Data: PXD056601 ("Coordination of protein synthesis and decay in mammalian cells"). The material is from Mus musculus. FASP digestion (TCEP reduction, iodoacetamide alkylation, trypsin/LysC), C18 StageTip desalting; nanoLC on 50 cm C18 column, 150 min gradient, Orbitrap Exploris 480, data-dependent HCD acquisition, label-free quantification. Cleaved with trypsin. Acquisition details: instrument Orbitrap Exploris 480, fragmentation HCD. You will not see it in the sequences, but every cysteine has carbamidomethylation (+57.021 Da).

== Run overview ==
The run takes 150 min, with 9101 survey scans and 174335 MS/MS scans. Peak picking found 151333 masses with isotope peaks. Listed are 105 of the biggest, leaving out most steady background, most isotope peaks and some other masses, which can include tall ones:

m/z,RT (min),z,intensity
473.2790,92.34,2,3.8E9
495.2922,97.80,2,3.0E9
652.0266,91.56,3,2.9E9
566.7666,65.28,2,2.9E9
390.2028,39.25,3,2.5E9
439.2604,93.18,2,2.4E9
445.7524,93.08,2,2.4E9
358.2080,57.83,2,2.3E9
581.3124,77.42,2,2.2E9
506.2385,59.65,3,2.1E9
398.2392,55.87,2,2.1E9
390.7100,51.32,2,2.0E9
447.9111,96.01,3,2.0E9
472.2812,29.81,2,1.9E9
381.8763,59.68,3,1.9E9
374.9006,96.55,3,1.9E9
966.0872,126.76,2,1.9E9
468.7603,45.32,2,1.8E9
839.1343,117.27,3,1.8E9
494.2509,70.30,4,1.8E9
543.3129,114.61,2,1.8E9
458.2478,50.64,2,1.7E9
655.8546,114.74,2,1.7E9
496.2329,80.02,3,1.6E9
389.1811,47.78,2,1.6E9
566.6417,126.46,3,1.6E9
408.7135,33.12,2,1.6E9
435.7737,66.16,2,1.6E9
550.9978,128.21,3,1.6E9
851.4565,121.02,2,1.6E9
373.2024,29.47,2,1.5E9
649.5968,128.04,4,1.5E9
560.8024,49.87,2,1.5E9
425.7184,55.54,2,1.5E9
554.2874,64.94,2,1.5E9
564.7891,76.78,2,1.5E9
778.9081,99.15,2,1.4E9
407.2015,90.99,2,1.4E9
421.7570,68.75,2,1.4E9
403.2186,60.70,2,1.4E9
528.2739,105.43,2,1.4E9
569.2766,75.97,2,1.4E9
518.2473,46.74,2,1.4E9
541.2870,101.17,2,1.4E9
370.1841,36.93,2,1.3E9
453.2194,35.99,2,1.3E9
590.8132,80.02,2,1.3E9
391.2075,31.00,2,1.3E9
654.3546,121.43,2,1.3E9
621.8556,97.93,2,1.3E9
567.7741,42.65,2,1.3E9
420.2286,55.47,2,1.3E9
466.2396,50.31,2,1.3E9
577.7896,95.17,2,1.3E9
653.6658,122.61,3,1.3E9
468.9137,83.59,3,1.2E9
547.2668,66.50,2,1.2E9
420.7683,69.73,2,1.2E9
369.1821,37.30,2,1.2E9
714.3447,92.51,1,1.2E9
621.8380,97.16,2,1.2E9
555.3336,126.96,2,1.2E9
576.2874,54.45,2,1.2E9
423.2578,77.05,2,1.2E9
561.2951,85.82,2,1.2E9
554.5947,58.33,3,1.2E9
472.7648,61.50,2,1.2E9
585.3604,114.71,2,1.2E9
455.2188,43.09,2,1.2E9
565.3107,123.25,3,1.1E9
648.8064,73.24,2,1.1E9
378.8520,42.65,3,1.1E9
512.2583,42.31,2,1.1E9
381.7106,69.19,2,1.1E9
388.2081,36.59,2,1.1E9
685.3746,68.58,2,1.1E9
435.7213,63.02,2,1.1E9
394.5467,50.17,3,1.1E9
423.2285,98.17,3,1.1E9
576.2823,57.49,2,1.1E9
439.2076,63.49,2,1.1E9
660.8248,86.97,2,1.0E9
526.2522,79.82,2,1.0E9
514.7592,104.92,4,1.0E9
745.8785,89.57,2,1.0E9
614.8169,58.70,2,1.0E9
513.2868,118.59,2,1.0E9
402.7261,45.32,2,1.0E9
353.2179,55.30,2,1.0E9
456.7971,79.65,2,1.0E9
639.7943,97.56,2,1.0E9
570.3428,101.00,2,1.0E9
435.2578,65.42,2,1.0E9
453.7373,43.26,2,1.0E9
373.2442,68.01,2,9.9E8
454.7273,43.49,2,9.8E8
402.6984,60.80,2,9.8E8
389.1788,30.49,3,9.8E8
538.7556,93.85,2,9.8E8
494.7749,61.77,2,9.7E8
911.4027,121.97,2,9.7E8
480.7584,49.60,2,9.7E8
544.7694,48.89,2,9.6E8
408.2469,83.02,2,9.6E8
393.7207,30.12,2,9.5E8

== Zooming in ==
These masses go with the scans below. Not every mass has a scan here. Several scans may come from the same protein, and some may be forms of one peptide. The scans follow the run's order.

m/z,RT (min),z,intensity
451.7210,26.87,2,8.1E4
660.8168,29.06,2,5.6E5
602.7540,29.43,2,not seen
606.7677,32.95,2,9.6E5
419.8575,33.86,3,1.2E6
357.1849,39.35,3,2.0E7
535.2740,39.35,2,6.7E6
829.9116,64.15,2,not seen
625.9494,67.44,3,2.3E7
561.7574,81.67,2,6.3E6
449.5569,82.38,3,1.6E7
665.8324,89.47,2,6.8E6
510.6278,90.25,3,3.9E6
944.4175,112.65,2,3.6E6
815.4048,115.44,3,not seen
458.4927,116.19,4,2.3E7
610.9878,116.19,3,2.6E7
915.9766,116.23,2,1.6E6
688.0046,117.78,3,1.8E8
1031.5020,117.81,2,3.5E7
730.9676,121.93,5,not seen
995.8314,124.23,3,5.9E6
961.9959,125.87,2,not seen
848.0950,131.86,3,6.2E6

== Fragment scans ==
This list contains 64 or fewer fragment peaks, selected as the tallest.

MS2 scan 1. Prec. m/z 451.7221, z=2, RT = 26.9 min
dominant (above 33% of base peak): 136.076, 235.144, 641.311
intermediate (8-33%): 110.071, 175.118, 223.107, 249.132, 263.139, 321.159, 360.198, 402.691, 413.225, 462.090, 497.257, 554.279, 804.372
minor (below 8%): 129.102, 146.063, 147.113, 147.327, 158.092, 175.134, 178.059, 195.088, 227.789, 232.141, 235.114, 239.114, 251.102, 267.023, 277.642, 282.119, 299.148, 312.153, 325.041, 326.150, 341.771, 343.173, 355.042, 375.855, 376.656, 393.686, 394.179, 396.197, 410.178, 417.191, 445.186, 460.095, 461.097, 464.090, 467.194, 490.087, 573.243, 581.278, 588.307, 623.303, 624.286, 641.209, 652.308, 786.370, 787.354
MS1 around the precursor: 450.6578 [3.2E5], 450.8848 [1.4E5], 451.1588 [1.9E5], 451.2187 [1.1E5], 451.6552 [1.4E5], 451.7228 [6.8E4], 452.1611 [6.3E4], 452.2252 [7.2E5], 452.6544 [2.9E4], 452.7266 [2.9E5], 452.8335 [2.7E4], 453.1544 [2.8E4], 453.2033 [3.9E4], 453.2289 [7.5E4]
Interpreted peaks: nothing assigned
Suggested sequence: no peptide assigned

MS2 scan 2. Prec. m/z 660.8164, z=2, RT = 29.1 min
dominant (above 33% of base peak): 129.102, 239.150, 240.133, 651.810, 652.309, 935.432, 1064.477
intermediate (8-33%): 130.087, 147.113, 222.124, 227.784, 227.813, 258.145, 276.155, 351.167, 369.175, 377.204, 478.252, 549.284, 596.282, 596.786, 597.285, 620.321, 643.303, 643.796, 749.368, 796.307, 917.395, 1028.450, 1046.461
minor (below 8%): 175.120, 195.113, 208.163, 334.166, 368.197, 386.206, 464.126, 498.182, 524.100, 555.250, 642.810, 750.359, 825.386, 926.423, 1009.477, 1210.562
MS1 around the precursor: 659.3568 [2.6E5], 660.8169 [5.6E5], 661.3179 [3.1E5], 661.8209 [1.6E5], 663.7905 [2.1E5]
Interpreted peaks: 147.113 y1 +K | 276.155 y2 +E | 377.204 y3 +T | 478.252 y4 +T | 549.284 y5 +A | 620.321 y6 +A | 749.368 y7 +E | 935.432 y9 +GE | 1064.477 y10 +E | 596.786 y11²⁺ +K | 386.206 b3 +QKE | 129.102 y1-H2O | 130.087 y1-NH3 | 258.145 y2-H2O | 1046.461 y10-H2O | 239.150 b2-H2O | 240.133 b2-NH3 | 368.197 b3-H2O | 369.175 b3-NH3 | 555.250 b5-NH3 | 825.386 b8-H2O | 926.423 b9-H2O | 1028.450 b10-NH3 | 651.810 p-H2O²⁺ | 652.309 p-NH3²⁺ | 597.285 y11²⁺ iso1
Suggested sequence: QKEGEEAATTEK
Est. probability: 99%
Protein: G patch domain-containing protein 4 (Gpatch4, Q3TFK5)

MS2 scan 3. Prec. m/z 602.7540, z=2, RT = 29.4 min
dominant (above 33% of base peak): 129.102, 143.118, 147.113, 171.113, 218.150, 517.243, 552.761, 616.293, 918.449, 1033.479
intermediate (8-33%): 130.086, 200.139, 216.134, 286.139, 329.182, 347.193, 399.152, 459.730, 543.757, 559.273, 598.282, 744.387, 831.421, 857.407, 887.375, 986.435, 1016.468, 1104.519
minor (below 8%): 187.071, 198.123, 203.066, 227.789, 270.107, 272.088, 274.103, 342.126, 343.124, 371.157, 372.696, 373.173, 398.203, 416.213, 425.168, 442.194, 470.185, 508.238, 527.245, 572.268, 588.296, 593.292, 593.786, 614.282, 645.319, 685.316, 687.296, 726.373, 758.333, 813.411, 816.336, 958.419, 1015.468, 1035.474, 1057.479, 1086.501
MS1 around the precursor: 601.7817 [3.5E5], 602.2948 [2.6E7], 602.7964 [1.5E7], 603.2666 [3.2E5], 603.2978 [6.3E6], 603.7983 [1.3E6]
Interpreted peaks: nothing assigned
Suggested sequence: unassigned
Several fragments fit a peptide of similar m/z: VADSSKGPDEAK, 2+, precursor 602.30. Ions: 147.113 y1 | 171.113 b2 | 218.150 y2 | 286.139 b3 | 347.193 y3 | 373.173 b4 | 559.273 y5 | 588.296 b6 | 616.293 y6 | 645.319 b7 | 744.387 y7 | 831.421 y8 | 918.449 y9 | 1033.479 y10 | 1057.479 b11 | 1104.519 y11

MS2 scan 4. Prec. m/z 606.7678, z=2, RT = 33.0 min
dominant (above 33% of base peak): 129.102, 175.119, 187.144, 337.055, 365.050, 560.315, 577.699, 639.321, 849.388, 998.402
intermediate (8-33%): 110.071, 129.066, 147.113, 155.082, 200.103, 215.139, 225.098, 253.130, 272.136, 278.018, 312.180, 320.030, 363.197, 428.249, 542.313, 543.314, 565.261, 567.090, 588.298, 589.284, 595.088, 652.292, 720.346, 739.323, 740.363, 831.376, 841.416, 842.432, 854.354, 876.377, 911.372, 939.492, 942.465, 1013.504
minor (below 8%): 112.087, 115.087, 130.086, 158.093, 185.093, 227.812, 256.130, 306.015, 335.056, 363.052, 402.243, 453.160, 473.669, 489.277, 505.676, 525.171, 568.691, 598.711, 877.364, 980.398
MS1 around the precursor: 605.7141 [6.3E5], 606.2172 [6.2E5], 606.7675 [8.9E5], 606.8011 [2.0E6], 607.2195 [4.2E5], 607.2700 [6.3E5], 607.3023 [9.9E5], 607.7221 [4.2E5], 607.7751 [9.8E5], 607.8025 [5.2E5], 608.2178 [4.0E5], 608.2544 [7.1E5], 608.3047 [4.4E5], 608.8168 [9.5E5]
Interpreted peaks: 175.119 y1 +R | 363.197 y3 +ST | 565.261 y5 +SD | 652.292 y6 +S | 739.323 y7 +S | 854.354 y8 +D | 911.372 y9 +G | 998.402 y10 +S | 215.139 b2 +TL | 158.093 y1-NH3 | 980.398 y10-H2O | 187.144 a2 | 112.087 immonium R-NH3
Suggested sequence: TLSGDSSSDSTR
Est. probability: 99%
Protein: Lysine-specific demethylase 2A (Kdm2a, P59997)

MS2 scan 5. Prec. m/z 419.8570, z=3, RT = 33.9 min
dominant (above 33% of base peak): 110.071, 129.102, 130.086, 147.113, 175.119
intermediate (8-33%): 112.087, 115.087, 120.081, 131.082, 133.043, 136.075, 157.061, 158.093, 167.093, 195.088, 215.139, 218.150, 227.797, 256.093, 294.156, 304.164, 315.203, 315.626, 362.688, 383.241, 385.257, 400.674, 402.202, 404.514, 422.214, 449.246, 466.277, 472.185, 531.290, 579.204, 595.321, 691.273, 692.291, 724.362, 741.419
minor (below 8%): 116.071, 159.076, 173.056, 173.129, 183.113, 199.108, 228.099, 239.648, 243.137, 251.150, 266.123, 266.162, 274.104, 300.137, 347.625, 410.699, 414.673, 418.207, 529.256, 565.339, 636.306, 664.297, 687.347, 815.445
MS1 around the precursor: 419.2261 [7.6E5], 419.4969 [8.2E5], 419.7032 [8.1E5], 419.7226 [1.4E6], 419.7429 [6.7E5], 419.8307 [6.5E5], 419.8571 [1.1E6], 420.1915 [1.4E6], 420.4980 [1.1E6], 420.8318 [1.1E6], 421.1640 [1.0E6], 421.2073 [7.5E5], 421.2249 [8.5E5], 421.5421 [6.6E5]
Interpreted peaks: 147.113 y1 +K | 218.150 y2 +A | 315.203 y3 +P | 691.273 b7 | 414.673 b8²⁺ +H | 472.185 b9²⁺ +D | 129.102 y1-H2O | 130.086 y1-NH3 | 294.156 int(HGV) | 110.071 immonium H
Suggested sequence: (pyro)-QDNHGVGHDPAK
Est. probability: 90%
Protein: G patch domain-containing protein 4 (Gpatch4, Q3TFK5)

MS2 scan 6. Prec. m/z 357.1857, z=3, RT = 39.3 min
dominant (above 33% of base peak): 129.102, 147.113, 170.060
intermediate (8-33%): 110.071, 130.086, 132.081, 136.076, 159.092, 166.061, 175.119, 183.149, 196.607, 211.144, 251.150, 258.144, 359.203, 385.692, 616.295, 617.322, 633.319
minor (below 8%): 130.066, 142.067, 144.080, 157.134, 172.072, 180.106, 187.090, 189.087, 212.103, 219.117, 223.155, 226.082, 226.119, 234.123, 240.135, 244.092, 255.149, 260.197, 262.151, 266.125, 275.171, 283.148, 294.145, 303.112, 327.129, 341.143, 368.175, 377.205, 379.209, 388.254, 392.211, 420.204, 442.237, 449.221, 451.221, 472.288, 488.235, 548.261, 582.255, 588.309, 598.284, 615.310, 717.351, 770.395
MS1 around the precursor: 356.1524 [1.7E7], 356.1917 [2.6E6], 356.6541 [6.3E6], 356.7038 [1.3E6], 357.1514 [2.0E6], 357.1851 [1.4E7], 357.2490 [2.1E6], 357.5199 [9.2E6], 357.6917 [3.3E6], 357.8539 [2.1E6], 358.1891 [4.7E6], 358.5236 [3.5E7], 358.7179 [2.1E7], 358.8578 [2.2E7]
Interpreted peaks: 147.113 y1 +K | 377.205 y3 +TE | 633.319 y5 +QQ | 385.692 y6²⁺ +H | 442.237 y7²⁺ +L | 219.117 b3²⁺ +WLH | 283.148 b4²⁺ +Q | 129.102 y1-H2O | 130.086 y1-NH3 | 258.144 y2-H2O | 130.066 y2-NH3²⁺ | 488.235 y4-NH3 | 615.310 y5-H2O | 616.295 y5-NH3 | 548.261 b4-NH3 | 379.209 int(LHQ) | 110.071 immonium H | 159.092 immonium W
Suggested sequence: WLHQQTEK
Est. probability: 99%
Protein: UDP-glucose:glycoprotein glucosyltransferase 1 (Uggt1, Q6P5E4)

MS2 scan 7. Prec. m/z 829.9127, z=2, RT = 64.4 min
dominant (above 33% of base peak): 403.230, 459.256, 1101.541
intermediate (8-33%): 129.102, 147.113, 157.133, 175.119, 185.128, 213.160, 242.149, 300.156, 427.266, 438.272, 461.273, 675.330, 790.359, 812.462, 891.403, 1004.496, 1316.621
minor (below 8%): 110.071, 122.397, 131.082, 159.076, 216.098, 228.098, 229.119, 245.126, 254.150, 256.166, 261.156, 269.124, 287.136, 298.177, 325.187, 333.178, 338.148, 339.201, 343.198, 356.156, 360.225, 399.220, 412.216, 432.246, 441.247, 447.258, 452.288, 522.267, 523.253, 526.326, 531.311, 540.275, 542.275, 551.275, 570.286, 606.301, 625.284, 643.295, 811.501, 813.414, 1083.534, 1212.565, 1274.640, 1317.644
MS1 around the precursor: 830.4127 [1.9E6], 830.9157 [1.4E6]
Interpreted peaks: 147.113 y1 +K | 459.256 y4 +PSQ | 675.330 y6 +SE | 790.359 y7 +D | 891.403 y8 +T | 1004.496 y9 +L | 1101.541 y10 +P | 551.275 y10²⁺ | 1316.621 y12 +SQ | 185.128 b2 +AL | 242.149 b3 +G | 343.198 b4 +T | 129.102 y1-H2O | 441.247 y4-H2O | 570.286 y5-H2O | 1083.534 y10-H2O | 542.275 y10-H2O²⁺ | 1212.565 y11-NH3 | 606.301 y11-H2O²⁺ | 325.187 b4-H2O | 412.216 b5-H2O | 540.275 b6-H2O | 157.133 a2 | 131.082 int(GT-CO) | 159.076 int(GT) | 216.098 int(SQ) | 339.201 int(QPL) | 643.295 int(PLTDSE)
Suggested sequence: ALGTSQPLTDSEPSQK
Est. probability: 99%
Protein: G patch domain-containing protein 4 (Gpatch4, Q3TFK5)

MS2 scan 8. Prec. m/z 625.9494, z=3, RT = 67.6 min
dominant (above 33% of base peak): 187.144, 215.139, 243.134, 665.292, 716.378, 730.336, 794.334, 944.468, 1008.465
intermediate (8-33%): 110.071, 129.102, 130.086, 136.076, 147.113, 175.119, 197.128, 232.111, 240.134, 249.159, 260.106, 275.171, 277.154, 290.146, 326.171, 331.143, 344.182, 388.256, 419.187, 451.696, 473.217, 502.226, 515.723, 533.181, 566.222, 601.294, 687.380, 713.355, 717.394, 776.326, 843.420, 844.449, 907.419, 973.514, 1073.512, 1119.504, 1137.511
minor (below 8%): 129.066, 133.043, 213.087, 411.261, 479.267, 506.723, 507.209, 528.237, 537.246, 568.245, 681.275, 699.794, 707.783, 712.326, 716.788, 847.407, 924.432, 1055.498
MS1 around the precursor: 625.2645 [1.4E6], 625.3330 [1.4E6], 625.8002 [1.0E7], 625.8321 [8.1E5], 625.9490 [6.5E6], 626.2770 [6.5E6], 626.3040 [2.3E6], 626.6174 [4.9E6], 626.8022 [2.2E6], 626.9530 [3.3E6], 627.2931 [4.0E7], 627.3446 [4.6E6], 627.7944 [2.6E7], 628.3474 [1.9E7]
Interpreted peaks: 175.119 y1 +R | 528.237 y5-NH3 | 665.292 y13-H2O²⁺
Suggested sequence: QGTAIGSEEEEAAGESGPR selected as M+1
Est. probability: 45%
Alternatives: none of these 55%
Protein: G patch domain-containing protein 4 (Gpatch4, Q3TFK5), if the peptide is right

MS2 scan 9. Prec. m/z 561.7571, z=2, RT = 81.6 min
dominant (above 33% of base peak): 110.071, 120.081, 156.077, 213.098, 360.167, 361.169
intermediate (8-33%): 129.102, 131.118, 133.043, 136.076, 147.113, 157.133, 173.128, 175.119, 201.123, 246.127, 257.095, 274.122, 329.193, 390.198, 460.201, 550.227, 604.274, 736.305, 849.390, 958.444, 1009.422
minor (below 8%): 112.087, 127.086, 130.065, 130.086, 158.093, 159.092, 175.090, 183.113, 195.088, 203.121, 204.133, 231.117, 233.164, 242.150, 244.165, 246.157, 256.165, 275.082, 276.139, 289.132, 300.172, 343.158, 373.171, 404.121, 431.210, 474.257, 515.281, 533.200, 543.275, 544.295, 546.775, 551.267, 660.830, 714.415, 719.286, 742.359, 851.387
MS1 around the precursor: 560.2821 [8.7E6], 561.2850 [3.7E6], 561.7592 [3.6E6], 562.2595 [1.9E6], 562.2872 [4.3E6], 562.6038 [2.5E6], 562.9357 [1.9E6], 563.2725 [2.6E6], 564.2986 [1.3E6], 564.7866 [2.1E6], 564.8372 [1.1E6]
Interpreted peaks: 147.113 y1 +K | 390.198 y3 +NE | 550.227 y4 +C | 736.305 y5 +W | 849.390 y6 +L | 1009.422 y7 +C | 274.122 b2 +IC | 129.102 y1-H2O | 130.086 y1-NH3 | 373.171 y3-NH3 | 533.200 y4-NH3 | 719.286 y5-NH3 | 246.127 a2 | 404.121 int(CNE) | 460.201 int(CLW) | 133.043 immonium C(cam) | 159.092 immonium W
Suggested sequence: ICLWCNEK
Est. probability: 99%
Protein: Cytoplasmic 60S subunit biogenesis factor ZNF622 (Znf622, Q91VY9)

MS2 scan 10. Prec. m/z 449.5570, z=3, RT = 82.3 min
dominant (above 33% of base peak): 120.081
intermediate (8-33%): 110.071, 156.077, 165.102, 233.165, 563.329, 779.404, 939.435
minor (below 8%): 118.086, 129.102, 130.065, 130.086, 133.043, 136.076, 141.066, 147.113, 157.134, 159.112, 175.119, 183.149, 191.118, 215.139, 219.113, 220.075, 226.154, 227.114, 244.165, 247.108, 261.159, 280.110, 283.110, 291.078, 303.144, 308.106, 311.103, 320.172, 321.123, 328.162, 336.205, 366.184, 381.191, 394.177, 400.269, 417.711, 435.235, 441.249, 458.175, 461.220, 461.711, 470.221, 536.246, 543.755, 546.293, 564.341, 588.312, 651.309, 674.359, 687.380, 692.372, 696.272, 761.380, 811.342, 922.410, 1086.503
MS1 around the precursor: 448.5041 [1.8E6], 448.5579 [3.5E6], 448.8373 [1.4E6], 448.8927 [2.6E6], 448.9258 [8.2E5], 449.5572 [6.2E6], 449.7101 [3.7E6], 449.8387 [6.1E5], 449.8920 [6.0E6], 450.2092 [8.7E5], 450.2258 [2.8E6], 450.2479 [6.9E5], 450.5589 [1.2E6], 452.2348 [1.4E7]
Interpreted peaks: 175.119 y1 +R | 687.380 y6 | 133.043 a1
Suggested sequence: CM(ox)APALAQEALR
Est. probability: 50%
Alternatives: none of these 50%
Protein: Tumor necrosis factor receptor type 1-associated DEATH domain protein (Tradd, Q3U0V2), if the peptide is right

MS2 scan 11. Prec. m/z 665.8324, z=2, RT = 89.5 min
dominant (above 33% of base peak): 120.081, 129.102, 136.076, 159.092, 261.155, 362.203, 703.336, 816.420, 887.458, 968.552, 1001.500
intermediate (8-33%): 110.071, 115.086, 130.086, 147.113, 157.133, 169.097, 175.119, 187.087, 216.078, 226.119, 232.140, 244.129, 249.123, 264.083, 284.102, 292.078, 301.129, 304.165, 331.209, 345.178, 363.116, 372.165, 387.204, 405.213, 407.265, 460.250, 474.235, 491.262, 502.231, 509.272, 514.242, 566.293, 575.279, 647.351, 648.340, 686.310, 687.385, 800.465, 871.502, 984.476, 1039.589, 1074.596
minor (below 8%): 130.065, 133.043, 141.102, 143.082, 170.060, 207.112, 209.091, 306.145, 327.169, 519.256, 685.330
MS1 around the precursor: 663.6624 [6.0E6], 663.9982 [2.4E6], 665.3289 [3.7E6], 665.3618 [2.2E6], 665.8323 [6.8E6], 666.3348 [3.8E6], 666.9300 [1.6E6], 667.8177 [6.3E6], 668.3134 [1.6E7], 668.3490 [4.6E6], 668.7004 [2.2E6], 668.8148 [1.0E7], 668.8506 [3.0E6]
Interpreted peaks: 175.119 y1 +R | 687.385 y6 | 800.465 y7 +L | 871.502 y8 +A | 968.552 y9 +P | 1039.589 y10 +A | 292.078 b2 +CM | 363.116 b3 +A | 133.043 a1 | 264.083 a2
Suggested sequence: CMAPALAQEALR
Est. probability: 95%
Protein: Tumor necrosis factor receptor type 1-associated DEATH domain protein (Tradd, Q3U0V2)
Likely interfering peptide: AAWNALQDEVGR, 2+, precursor 665.33. Ions: 143.082 b2 | 232.140 y2 | 331.209 y3 | 460.250 y4 | 514.242 b5 | 575.279 y5 | 703.336 y6 | 816.420 y7 | 887.458 y8 | 1001.500 y9

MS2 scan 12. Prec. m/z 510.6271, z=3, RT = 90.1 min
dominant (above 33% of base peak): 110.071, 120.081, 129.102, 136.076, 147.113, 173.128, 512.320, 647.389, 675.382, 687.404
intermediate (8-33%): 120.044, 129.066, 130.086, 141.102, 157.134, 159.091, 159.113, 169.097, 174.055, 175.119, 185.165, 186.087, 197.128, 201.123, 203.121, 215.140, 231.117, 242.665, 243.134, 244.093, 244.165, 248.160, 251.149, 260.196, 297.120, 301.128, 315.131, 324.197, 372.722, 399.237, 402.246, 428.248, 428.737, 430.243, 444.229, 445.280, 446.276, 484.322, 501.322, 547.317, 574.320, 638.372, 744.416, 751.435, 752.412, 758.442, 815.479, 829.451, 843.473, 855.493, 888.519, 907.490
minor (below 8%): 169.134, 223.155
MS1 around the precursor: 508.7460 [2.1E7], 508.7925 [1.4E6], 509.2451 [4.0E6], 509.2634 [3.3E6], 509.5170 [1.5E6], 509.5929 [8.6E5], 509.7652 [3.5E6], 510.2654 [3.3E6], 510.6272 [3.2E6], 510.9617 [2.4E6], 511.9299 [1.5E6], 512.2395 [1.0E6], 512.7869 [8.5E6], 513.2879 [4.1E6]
Interpreted peaks: 147.113 y1 +K | 260.196 y2 +L | 445.280 y4 +GQ | 574.320 y5 +E | 687.404 y6 +L | 758.442 y7 +A | 855.493 y8 +P | 428.248 y8²⁺ | 399.237 b3 +LRE | 512.320 b4 +L | 675.382 b5 +Y | 843.473 b7 +PA | 129.102 y1-H2O | 130.086 y1-NH3 | 484.322 a4 | 647.389 a5 | 815.479 a7 | 297.120 int(EGQ-H2O) | 315.131 int(EGQ) | 136.076 immonium Y
Suggested sequence: LRELYPALEGQLK
Est. probability: 99%
Protein: UDP-glucose:glycoprotein glucosyltransferase 1 (Uggt1, Q6P5E4)
Likely interfering peptide: MVVNEGADGGQSVYHIHLHVLGGR, 5+, precursor 509.86. Ions: 175.119 y1 | 231.117 b2 | 402.246 y4 | 444.229 b4 | 638.372 y6 | 888.519 y8

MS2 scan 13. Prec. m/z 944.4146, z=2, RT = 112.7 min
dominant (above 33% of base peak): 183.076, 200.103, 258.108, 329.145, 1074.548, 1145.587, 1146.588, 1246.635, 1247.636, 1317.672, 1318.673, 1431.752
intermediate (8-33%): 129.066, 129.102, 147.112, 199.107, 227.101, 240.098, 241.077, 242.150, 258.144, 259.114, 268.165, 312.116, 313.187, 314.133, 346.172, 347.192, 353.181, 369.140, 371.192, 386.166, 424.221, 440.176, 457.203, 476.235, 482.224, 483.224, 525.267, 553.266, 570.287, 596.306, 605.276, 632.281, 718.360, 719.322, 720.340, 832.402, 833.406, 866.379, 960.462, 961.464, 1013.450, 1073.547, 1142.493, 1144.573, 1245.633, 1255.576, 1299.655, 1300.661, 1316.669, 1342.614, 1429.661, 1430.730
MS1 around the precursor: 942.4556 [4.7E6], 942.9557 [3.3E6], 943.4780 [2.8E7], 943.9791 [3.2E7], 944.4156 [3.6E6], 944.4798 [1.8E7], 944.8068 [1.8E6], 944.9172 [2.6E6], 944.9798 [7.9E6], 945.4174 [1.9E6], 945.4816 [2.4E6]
Interpreted peaks: 632.281 y5 | 719.322 y6 +S | 866.379 y7 +F | 1013.450 y8 +F | 1142.493 y9 +E | 1255.576 y10 +L | 1342.614 y11 +S | 1429.661 y12 +S
Suggested sequence: MTPESSLEFFSPEACR
Est. probability: 90%
Protein: Scavenger receptor class B member 1 (Scarb1, Q61009)

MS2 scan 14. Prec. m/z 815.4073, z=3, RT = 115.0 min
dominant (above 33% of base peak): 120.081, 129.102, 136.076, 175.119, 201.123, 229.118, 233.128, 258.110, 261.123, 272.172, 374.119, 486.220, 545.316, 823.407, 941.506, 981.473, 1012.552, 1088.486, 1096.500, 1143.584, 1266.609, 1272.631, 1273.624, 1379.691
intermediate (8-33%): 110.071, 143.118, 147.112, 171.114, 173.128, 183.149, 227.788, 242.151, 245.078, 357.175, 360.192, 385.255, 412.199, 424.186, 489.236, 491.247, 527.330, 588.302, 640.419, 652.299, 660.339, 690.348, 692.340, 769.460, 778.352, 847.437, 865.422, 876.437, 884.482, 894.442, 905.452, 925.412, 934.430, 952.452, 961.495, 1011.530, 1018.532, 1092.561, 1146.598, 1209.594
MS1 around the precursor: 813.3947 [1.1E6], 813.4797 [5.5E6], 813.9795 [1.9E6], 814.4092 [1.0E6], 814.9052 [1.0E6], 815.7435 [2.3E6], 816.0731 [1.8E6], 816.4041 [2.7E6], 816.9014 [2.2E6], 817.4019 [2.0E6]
Interpreted peaks: 147.112 y1 +K | 545.316 y4 +QNR | 660.339 y5 +D | 823.407 y6 +Y | 412.199 y6²⁺ | 894.442 y7 +A | 981.473 y8 +S | 491.247 y8²⁺ | 1096.500 y9 +D | 1209.594 y10 +I | 1266.609 y11 +G | 1379.691 y12 +L | 690.348 y12²⁺ | 847.437 y15²⁺ +NSI | 961.495 y17²⁺ +EV | 1092.561 y19²⁺ +YV | 261.123 b2 +YP | 424.186 b3 +Y | 652.299 b5 +VE | 865.422 b7 +VN | 952.452 b8 +S | 129.102 y1-H2O | 876.437 y7-H2O | 934.430 b8-H2O | 233.128 a2 | 143.118 int(LG-CO) | 171.114 int(LG) | 173.128 int(SI-CO) | 201.123 int(SI) | 360.192 int(PYV) | 489.236 int(PYVE) | 588.302 int(PYVEV) | 136.076 immonium Y
Suggested sequence: YPYVEVNSILGIDSAYDQNRK
Est. probability: 99%
Protein: UDP-glucose:glycoprotein glucosyltransferase 1 (Uggt1, Q6P5E4)
Likely interfering peptide: DLQEMAGDEIAALPR, 2+, precursor 814.90. Ions: 175.119 y1 | 229.118 b2 | 272.172 y2 | 357.175 b3 | 385.255 y3 | 486.220 b4 | 527.330 y5 | 640.419 y6 | 769.460 y7 | 884.482 y8 | 941.506 y9 | 1143.584 y11 | 1272.631 y12

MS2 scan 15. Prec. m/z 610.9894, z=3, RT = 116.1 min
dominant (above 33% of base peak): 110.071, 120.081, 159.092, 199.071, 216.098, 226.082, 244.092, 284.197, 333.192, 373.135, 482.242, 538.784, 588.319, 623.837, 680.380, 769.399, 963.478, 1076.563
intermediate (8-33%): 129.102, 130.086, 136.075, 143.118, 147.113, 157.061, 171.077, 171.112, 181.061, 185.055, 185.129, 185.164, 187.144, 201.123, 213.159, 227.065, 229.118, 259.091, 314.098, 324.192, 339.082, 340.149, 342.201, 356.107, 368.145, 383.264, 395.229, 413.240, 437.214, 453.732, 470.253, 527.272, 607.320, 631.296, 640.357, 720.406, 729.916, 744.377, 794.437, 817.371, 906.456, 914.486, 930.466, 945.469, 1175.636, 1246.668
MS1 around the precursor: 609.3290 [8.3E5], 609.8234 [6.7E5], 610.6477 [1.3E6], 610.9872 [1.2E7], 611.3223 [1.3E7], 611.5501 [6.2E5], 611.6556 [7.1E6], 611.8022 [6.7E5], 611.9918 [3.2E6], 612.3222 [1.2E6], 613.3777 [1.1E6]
Interpreted peaks: 147.113 y1 +K | 333.192 y2 +W | 470.253 y3 +H | 527.272 y4 +G | 640.357 y5 +L | 769.399 y6 +E | 906.456 y7 +H | 453.732 y7²⁺ | 963.478 y8 +G | 482.242 y8²⁺ | 1076.563 y9 +L | 538.784 y9²⁺ | 1175.636 y10 +V | 588.319 y10²⁺ | 1246.668 y11 +A | 623.837 y11²⁺ | 680.380 y12²⁺ +L | 729.916 y13²⁺ +V | 794.437 y14²⁺ +E | 244.092 b2 +NE | 373.135 b3 +E | 129.102 y1-H2O | 130.086 y1-NH3 | 945.469 y8-H2O | 226.082 b2-H2O | 227.065 b2-NH3 | 356.107 b3-NH3 | 216.098 a2 | 143.118 int(AV-CO) | 171.112 int(AV) | 185.129 int(LA) | 185.164 int(VL-CO) | 201.123 int(EV-CO) | 213.159 int(VL) | 229.118 int(EV) | 259.091 int(EE) | 284.197 int(VLA) | 324.192 int(EVL-H2O) | 342.201 int(EVL) | 383.264 int(VLAV) | 413.240 int(EVLA) | 437.214 int(LGHE) | 110.071 immonium H | 159.092 immonium W
Suggested sequence: NEEVLAVLGHELGHWK
Est. probability: 99%
Protein: CAAX prenyl protease 1 homolog (Zmpste24, Q80W54)

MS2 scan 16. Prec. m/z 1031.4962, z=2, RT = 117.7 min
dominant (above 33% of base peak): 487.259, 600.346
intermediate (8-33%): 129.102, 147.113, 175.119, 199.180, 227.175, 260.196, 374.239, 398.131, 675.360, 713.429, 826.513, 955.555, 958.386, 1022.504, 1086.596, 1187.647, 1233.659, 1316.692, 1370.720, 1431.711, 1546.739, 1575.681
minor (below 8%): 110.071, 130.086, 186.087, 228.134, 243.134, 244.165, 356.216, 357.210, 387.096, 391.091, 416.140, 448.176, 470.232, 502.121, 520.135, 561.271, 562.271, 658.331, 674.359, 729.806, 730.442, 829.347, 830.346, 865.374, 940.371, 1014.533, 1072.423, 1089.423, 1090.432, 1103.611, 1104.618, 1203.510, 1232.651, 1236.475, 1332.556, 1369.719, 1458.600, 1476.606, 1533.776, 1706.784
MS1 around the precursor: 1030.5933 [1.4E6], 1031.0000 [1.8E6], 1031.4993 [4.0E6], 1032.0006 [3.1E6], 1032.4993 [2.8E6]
Interpreted peaks: 175.119 y1 +R | 487.259 y5 | 600.346 y6 +L | 713.429 y7 +I | 826.513 y8 +L | 955.555 y9 +E | 1086.596 y10 +M | 1187.647 y11 +T | 1316.692 y12 +E | 1431.711 y13 +D | 1546.739 y14 +D | 1706.784 y15 +C | 227.175 b2 +IL | 356.216 b3 +E | 1236.475 b10 | 470.232 y5-NH3 | 958.386 b8-H2O | 1089.423 b9-H2O | 199.180 a2 | 243.134 int(LE) | 391.091 int(CDD) | 520.135 int(ECDD) | 1090.432 b9-H2O iso1
Suggested sequence: ILECDDETMELILPSGAR
Est. probability: 99%
Protein: Cytoplasmic 60S subunit biogenesis factor ZNF622 (Znf622, Q91VY9)

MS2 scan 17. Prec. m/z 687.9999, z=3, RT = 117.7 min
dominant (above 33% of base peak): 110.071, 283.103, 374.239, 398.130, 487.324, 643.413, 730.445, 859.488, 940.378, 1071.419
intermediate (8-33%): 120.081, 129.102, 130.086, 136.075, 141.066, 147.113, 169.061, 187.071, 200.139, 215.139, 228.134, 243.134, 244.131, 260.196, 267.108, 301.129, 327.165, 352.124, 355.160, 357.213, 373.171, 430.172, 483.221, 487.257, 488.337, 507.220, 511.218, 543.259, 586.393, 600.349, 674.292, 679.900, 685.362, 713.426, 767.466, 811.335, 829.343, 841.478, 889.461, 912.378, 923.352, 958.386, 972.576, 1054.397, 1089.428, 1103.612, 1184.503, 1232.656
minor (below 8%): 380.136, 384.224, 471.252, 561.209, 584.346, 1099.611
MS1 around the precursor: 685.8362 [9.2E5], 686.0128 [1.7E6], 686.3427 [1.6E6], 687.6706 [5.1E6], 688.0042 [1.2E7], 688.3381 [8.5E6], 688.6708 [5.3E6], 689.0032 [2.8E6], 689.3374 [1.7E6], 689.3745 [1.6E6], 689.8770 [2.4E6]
Same neutral mass as scan 16, in a different charge state and at about the same time. Recurring here: that scan's y5, y6 and y7.
Interpreted peaks: 487.257 y5 | 244.131 y5²⁺ | 600.349 y6 +L | 713.426 y7 +I | 357.213 y7²⁺ | 958.386 b8-H2O | 1089.428 b9-H2O
Suggested sequence: ILECDDETMELILPSGAR
Est. probability: 60%
Alternatives: none of these 40%
Protein: Cytoplasmic 60S subunit biogenesis factor ZNF622 (Znf622, Q91VY9), if the peptide is right

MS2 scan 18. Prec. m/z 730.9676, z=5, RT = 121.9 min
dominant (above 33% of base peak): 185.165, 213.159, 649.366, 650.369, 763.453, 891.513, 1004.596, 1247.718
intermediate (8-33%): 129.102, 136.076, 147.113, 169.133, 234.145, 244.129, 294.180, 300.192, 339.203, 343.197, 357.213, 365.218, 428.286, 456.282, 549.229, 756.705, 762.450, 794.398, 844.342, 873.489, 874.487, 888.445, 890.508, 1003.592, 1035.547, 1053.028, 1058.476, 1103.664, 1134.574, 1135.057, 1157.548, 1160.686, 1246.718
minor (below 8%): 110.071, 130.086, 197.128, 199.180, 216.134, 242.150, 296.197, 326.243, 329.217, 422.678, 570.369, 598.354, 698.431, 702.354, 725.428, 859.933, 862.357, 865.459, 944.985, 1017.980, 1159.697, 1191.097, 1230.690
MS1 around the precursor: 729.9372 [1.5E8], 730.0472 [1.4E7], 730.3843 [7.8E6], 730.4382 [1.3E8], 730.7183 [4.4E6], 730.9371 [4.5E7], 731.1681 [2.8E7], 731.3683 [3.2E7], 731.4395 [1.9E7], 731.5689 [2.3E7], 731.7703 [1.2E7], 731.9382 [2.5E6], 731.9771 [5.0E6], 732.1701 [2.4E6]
Interpreted peaks: 147.113 y1 +K | 234.145 y2 +S | 725.428 y6 | 859.933 y14²⁺ | 888.445 y15²⁺ +G | 944.985 y16²⁺ +I | 1053.028 y18²⁺ +SE | 702.354 y18³⁺ | 756.705 y19³⁺ +Y | 1191.097 y20²⁺ +L | 794.398 y20³⁺ | 549.229 b5 | 862.357 b8 +PES | 1058.476 b10 +PV | 1157.548 b11 +V | 129.102 y1-H2O | 130.086 y1-NH3 | 216.134 y2-H2O | 329.217 y3-H2O | 844.342 b8-H2O | 296.197 int(PVV) | 326.243 int(VIL) | 110.071 immonium H | 136.076 immonium Y
Suggested sequence: YPSSNPESPVVILYSEIGHEEFSNIHHQLISK
Est. probability: 90%
Protein: UDP-glucose:glycoprotein glucosyltransferase 1 (Uggt1, Q6P5E4)
Likely interfering peptide: VISGVLQLGNIAFK, 2+, precursor 729.94. Ions: 213.159 b2 | 294.180 y2 | 300.192 b3 | 357.213 b4 | 365.218 y3 | 456.282 b5 | 649.366 y6 | 762.450 y7 | 890.508 y8 | 1003.592 y9 | 1246.718 y12

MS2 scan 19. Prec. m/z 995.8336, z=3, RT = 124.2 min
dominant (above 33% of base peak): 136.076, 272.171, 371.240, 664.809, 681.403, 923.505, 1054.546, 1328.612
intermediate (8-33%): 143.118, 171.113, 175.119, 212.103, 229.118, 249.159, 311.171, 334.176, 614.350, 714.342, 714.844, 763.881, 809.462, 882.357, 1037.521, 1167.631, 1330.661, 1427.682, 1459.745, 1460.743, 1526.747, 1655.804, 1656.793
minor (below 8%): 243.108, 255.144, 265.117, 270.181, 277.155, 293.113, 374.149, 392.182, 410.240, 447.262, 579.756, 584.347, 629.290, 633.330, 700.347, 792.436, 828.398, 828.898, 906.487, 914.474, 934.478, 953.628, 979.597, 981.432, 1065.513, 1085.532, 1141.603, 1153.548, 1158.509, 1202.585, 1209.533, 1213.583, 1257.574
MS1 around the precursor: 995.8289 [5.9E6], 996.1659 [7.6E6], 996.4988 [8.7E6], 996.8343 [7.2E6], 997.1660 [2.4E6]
Interpreted peaks: 175.119 y1 +R | 272.171 y2 +P | 371.240 y3 +V | 584.347 y5 +NV | 681.403 y6 +P | 809.462 y7 +Q | 923.505 y8 +N | 1054.546 y9 +M | 1167.631 y10 +I | 1459.745 y12 +EY | 171.113 b2 +AV | 334.176 b3 +Y | 447.262 b4 +L | 633.330 b6 +GE | 1085.532 b10 | 1213.583 b11 +Q | 1328.612 b12 +D | 664.809 b12²⁺ | 1427.682 b13 +V | 714.342 b13²⁺ | 1526.747 b14 +V | 763.881 b14²⁺ | 1655.804 b15 +E | 828.398 b15²⁺ | 255.144 y2-NH3 | 792.436 y7-NH3 | 906.487 y8-NH3 | 1037.521 y9-NH3 | 143.118 a2 | 212.103 int(PN) | 229.118 int(VE) | 243.108 int(NQ) | 249.159 int(YL-CO) | 265.117 int(EY-CO) | 277.155 int(YL) | 293.113 int(EY) | 311.171 int(PNV) | 374.149 int(MNQ) | 392.182 int(VEY) | 410.240 int(PNVV) | 136.076 immonium Y | 714.844 b13²⁺ iso1 | 828.898 b15²⁺ iso1 | 1460.743 y12 iso1
Suggested sequence: AVYLGELSHDQDVVEYIMNQPNVVPR
Est. probability: 99%
Protein: UDP-glucose:glycoprotein glucosyltransferase 1 (Uggt1, Q6P5E4)

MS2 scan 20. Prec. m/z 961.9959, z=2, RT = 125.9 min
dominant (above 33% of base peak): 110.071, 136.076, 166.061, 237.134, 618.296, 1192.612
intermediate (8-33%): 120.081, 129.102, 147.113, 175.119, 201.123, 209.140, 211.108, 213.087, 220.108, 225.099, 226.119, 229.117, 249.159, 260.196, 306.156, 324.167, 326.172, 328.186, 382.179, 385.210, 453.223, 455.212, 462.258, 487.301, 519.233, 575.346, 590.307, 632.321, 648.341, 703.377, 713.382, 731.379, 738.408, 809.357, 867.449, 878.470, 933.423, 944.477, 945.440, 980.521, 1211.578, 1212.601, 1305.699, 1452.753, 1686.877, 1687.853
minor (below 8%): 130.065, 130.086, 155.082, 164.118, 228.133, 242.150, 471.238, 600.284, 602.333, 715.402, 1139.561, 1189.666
Interpreted peaks: 147.113 y1 +K | 260.196 y2 +L | 462.258 y4 +SD | 575.346 y5 +L | 738.408 y6 +Y | 867.449 y7 +E | 980.521 y8 +I | 1192.612 y10 +PD | 1305.699 y11 +I | 1452.753 y12 +F | 1686.877 y14 +SF | 237.134 b2 +VH | 324.167 b3 +S | 471.238 b4 +F | 618.296 b5 +F | 731.379 b6 +I | 129.102 y1-H2O | 130.086 y1-NH3 | 306.156 b3-H2O | 453.223 b4-H2O | 600.284 b5-H2O | 713.382 b6-H2O | 209.140 a2 | 590.307 a5 | 201.123 int(LS) | 213.087 int(PD) | 225.099 int(HS) | 229.117 int(DI) | 326.172 int(IPD) | 382.179 int(SFF) | 455.212 int(PDIE) | 519.233 int(HSFF) | 110.071 immonium H | 120.081 immonium F | 136.076 immonium Y
Suggested sequence: VHSFFIPDIEYLSDLK
Est. probability: 99%
Protein: Cytoplasmic 60S subunit biogenesis factor ZNF622 (Znf622, Q91VY9)

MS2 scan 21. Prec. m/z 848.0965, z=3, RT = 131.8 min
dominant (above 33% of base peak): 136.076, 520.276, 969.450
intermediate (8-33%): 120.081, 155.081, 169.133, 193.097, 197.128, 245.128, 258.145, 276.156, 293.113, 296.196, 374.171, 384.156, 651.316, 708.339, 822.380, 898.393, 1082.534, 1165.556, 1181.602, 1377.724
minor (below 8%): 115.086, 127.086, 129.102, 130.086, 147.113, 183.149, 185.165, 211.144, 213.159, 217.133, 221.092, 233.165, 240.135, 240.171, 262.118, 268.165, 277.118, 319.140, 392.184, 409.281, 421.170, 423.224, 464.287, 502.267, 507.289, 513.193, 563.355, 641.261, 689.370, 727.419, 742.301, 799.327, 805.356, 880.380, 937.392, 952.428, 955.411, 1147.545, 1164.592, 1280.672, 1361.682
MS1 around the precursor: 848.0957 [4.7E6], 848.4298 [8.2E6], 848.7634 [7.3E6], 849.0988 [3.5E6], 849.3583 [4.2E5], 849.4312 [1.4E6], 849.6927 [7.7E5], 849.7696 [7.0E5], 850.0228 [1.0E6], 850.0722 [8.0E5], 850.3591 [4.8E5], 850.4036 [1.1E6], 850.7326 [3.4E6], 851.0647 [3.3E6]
Interpreted peaks: 147.113 y1 +K | 276.156 y2 +E | 423.224 y3 +F | 520.276 y4 +P | 651.316 y5 +M | 708.339 y6 +G | 822.380 y7 +N | 969.450 y8 +F | 1082.534 y9 +L | 1181.602 y10 +V | 1280.672 y11 +V | 1377.724 y12 +P | 689.370 y12²⁺ | 221.092 b2 +GY | 384.156 b3 +Y | 513.193 b4 +E | 641.261 b5 +Q | 742.301 b6 +T | 799.327 b7 +G | 898.393 b8 +V | 955.411 b9 +G | 1165.556 b11 +PL | 1361.682 b13 +PV | 129.102 y1-H2O | 130.086 y1-NH3 | 258.145 y2-H2O | 502.267 y4-H2O | 805.356 y7-NH3 | 952.428 y8-NH3 | 880.380 b8-H2O | 1147.545 b11-H2O | 193.097 a2 | 127.086 int(GP-CO) | 155.081 int(GP) | 169.133 int(PV-CO) | 183.149 int(PL-CO) | 185.165 int(VL-CO) | 197.128 int(PV) | 211.144 int(PL) | 213.159 int(VL) | 217.133 int(PF-CO) | 245.128 int(PF) | 262.118 int(FN) | 268.165 int(GPL) | 277.118 int(FE) | 293.113 int(YE) | 296.196 int(PVV) | 319.140 int(FNG) | 374.171 int(PFE) | 409.281 int(LPVV) | 421.170 int(YEQ) | 120.081 immonium F | 136.076 immonium Y
Suggested sequence: GYYEQTGVGPLPVVLFNGMPFEK
Est. probability: 99%
Protein: UDP-glucose:glycoprotein glucosyltransferase 1 (Uggt1, Q6P5E4)

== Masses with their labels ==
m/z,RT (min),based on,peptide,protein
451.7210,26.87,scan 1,not assigned,-
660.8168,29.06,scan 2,QKEGEEAATTEK,Gpatch4
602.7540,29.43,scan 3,not assigned,-
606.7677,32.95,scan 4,TLSGDSSSDSTR,Kdm2a
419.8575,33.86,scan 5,(pyro)-QDNHGVGHDPAK,Gpatch4
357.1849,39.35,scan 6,WLHQQTEK,Uggt1
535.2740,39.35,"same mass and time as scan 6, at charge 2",WLHQQTEK,Uggt1
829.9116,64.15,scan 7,ALGTSQPLTDSEPSQK,Gpatch4
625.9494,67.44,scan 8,QGTAIGSEEEEAAGESGPR selected as M+1 (only a guess),"Gpatch4, if the peptide is right"
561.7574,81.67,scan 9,ICLWCNEK,Znf622
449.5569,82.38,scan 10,CM(ox)APALAQEALR (only a guess),"Tradd, if the peptide is right"
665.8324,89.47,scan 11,CMAPALAQEALR,Tradd
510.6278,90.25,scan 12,LRELYPALEGQLK,Uggt1
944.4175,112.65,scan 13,MTPESSLEFFSPEACR,Scarb1
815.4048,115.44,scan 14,YPYVEVNSILGIDSAYDQNRK,Uggt1
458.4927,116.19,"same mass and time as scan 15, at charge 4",NEEVLAVLGHELGHWK,Zmpste24
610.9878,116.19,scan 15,NEEVLAVLGHELGHWK,Zmpste24
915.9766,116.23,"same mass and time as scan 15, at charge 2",NEEVLAVLGHELGHWK,Zmpste24
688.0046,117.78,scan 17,ILECDDETMELILPSGAR (uncertain),"Znf622, if the peptide is right"
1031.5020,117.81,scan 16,ILECDDETMELILPSGAR,Znf622
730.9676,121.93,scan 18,YPSSNPESPVVILYSEIGHEEFSNIHHQLISK,Uggt1
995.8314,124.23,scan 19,AVYLGELSHDQDVVEYIMNQPNVVPR,Uggt1
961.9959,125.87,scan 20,VHSFFIPDIEYLSDLK,Znf622
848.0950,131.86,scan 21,GYYEQTGVGPLPVVLFNGMPFEK,Uggt1

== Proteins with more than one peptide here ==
- Scans 2, 5 and 7: 3 peptides of G patch domain-containing protein 4 (Gpatch4, Q3TFK5). These scans cover residues 47-58, 190-205 and 212-223 of its 415 residues. Scan 8 may belong here too.
- Scans 6, 12, 14, 18, 19 and 21: 6 peptides of UDP-glucose:glycoprotein glucosyltransferase 1 (Uggt1, Q6P5E4). These scans cover residues 186-217, 290-302, 597-617, 621-643, 669-694 and 1324-1331 of its 1551 residues.
- Scans 9, 16 and 20: 3 peptides of Cytoplasmic 60S subunit biogenesis factor ZNF622 (Znf622, Q91VY9). These scans cover residues 273-288, 303-310 and 372-389 of its 476 residues. Scan 17 may belong here too.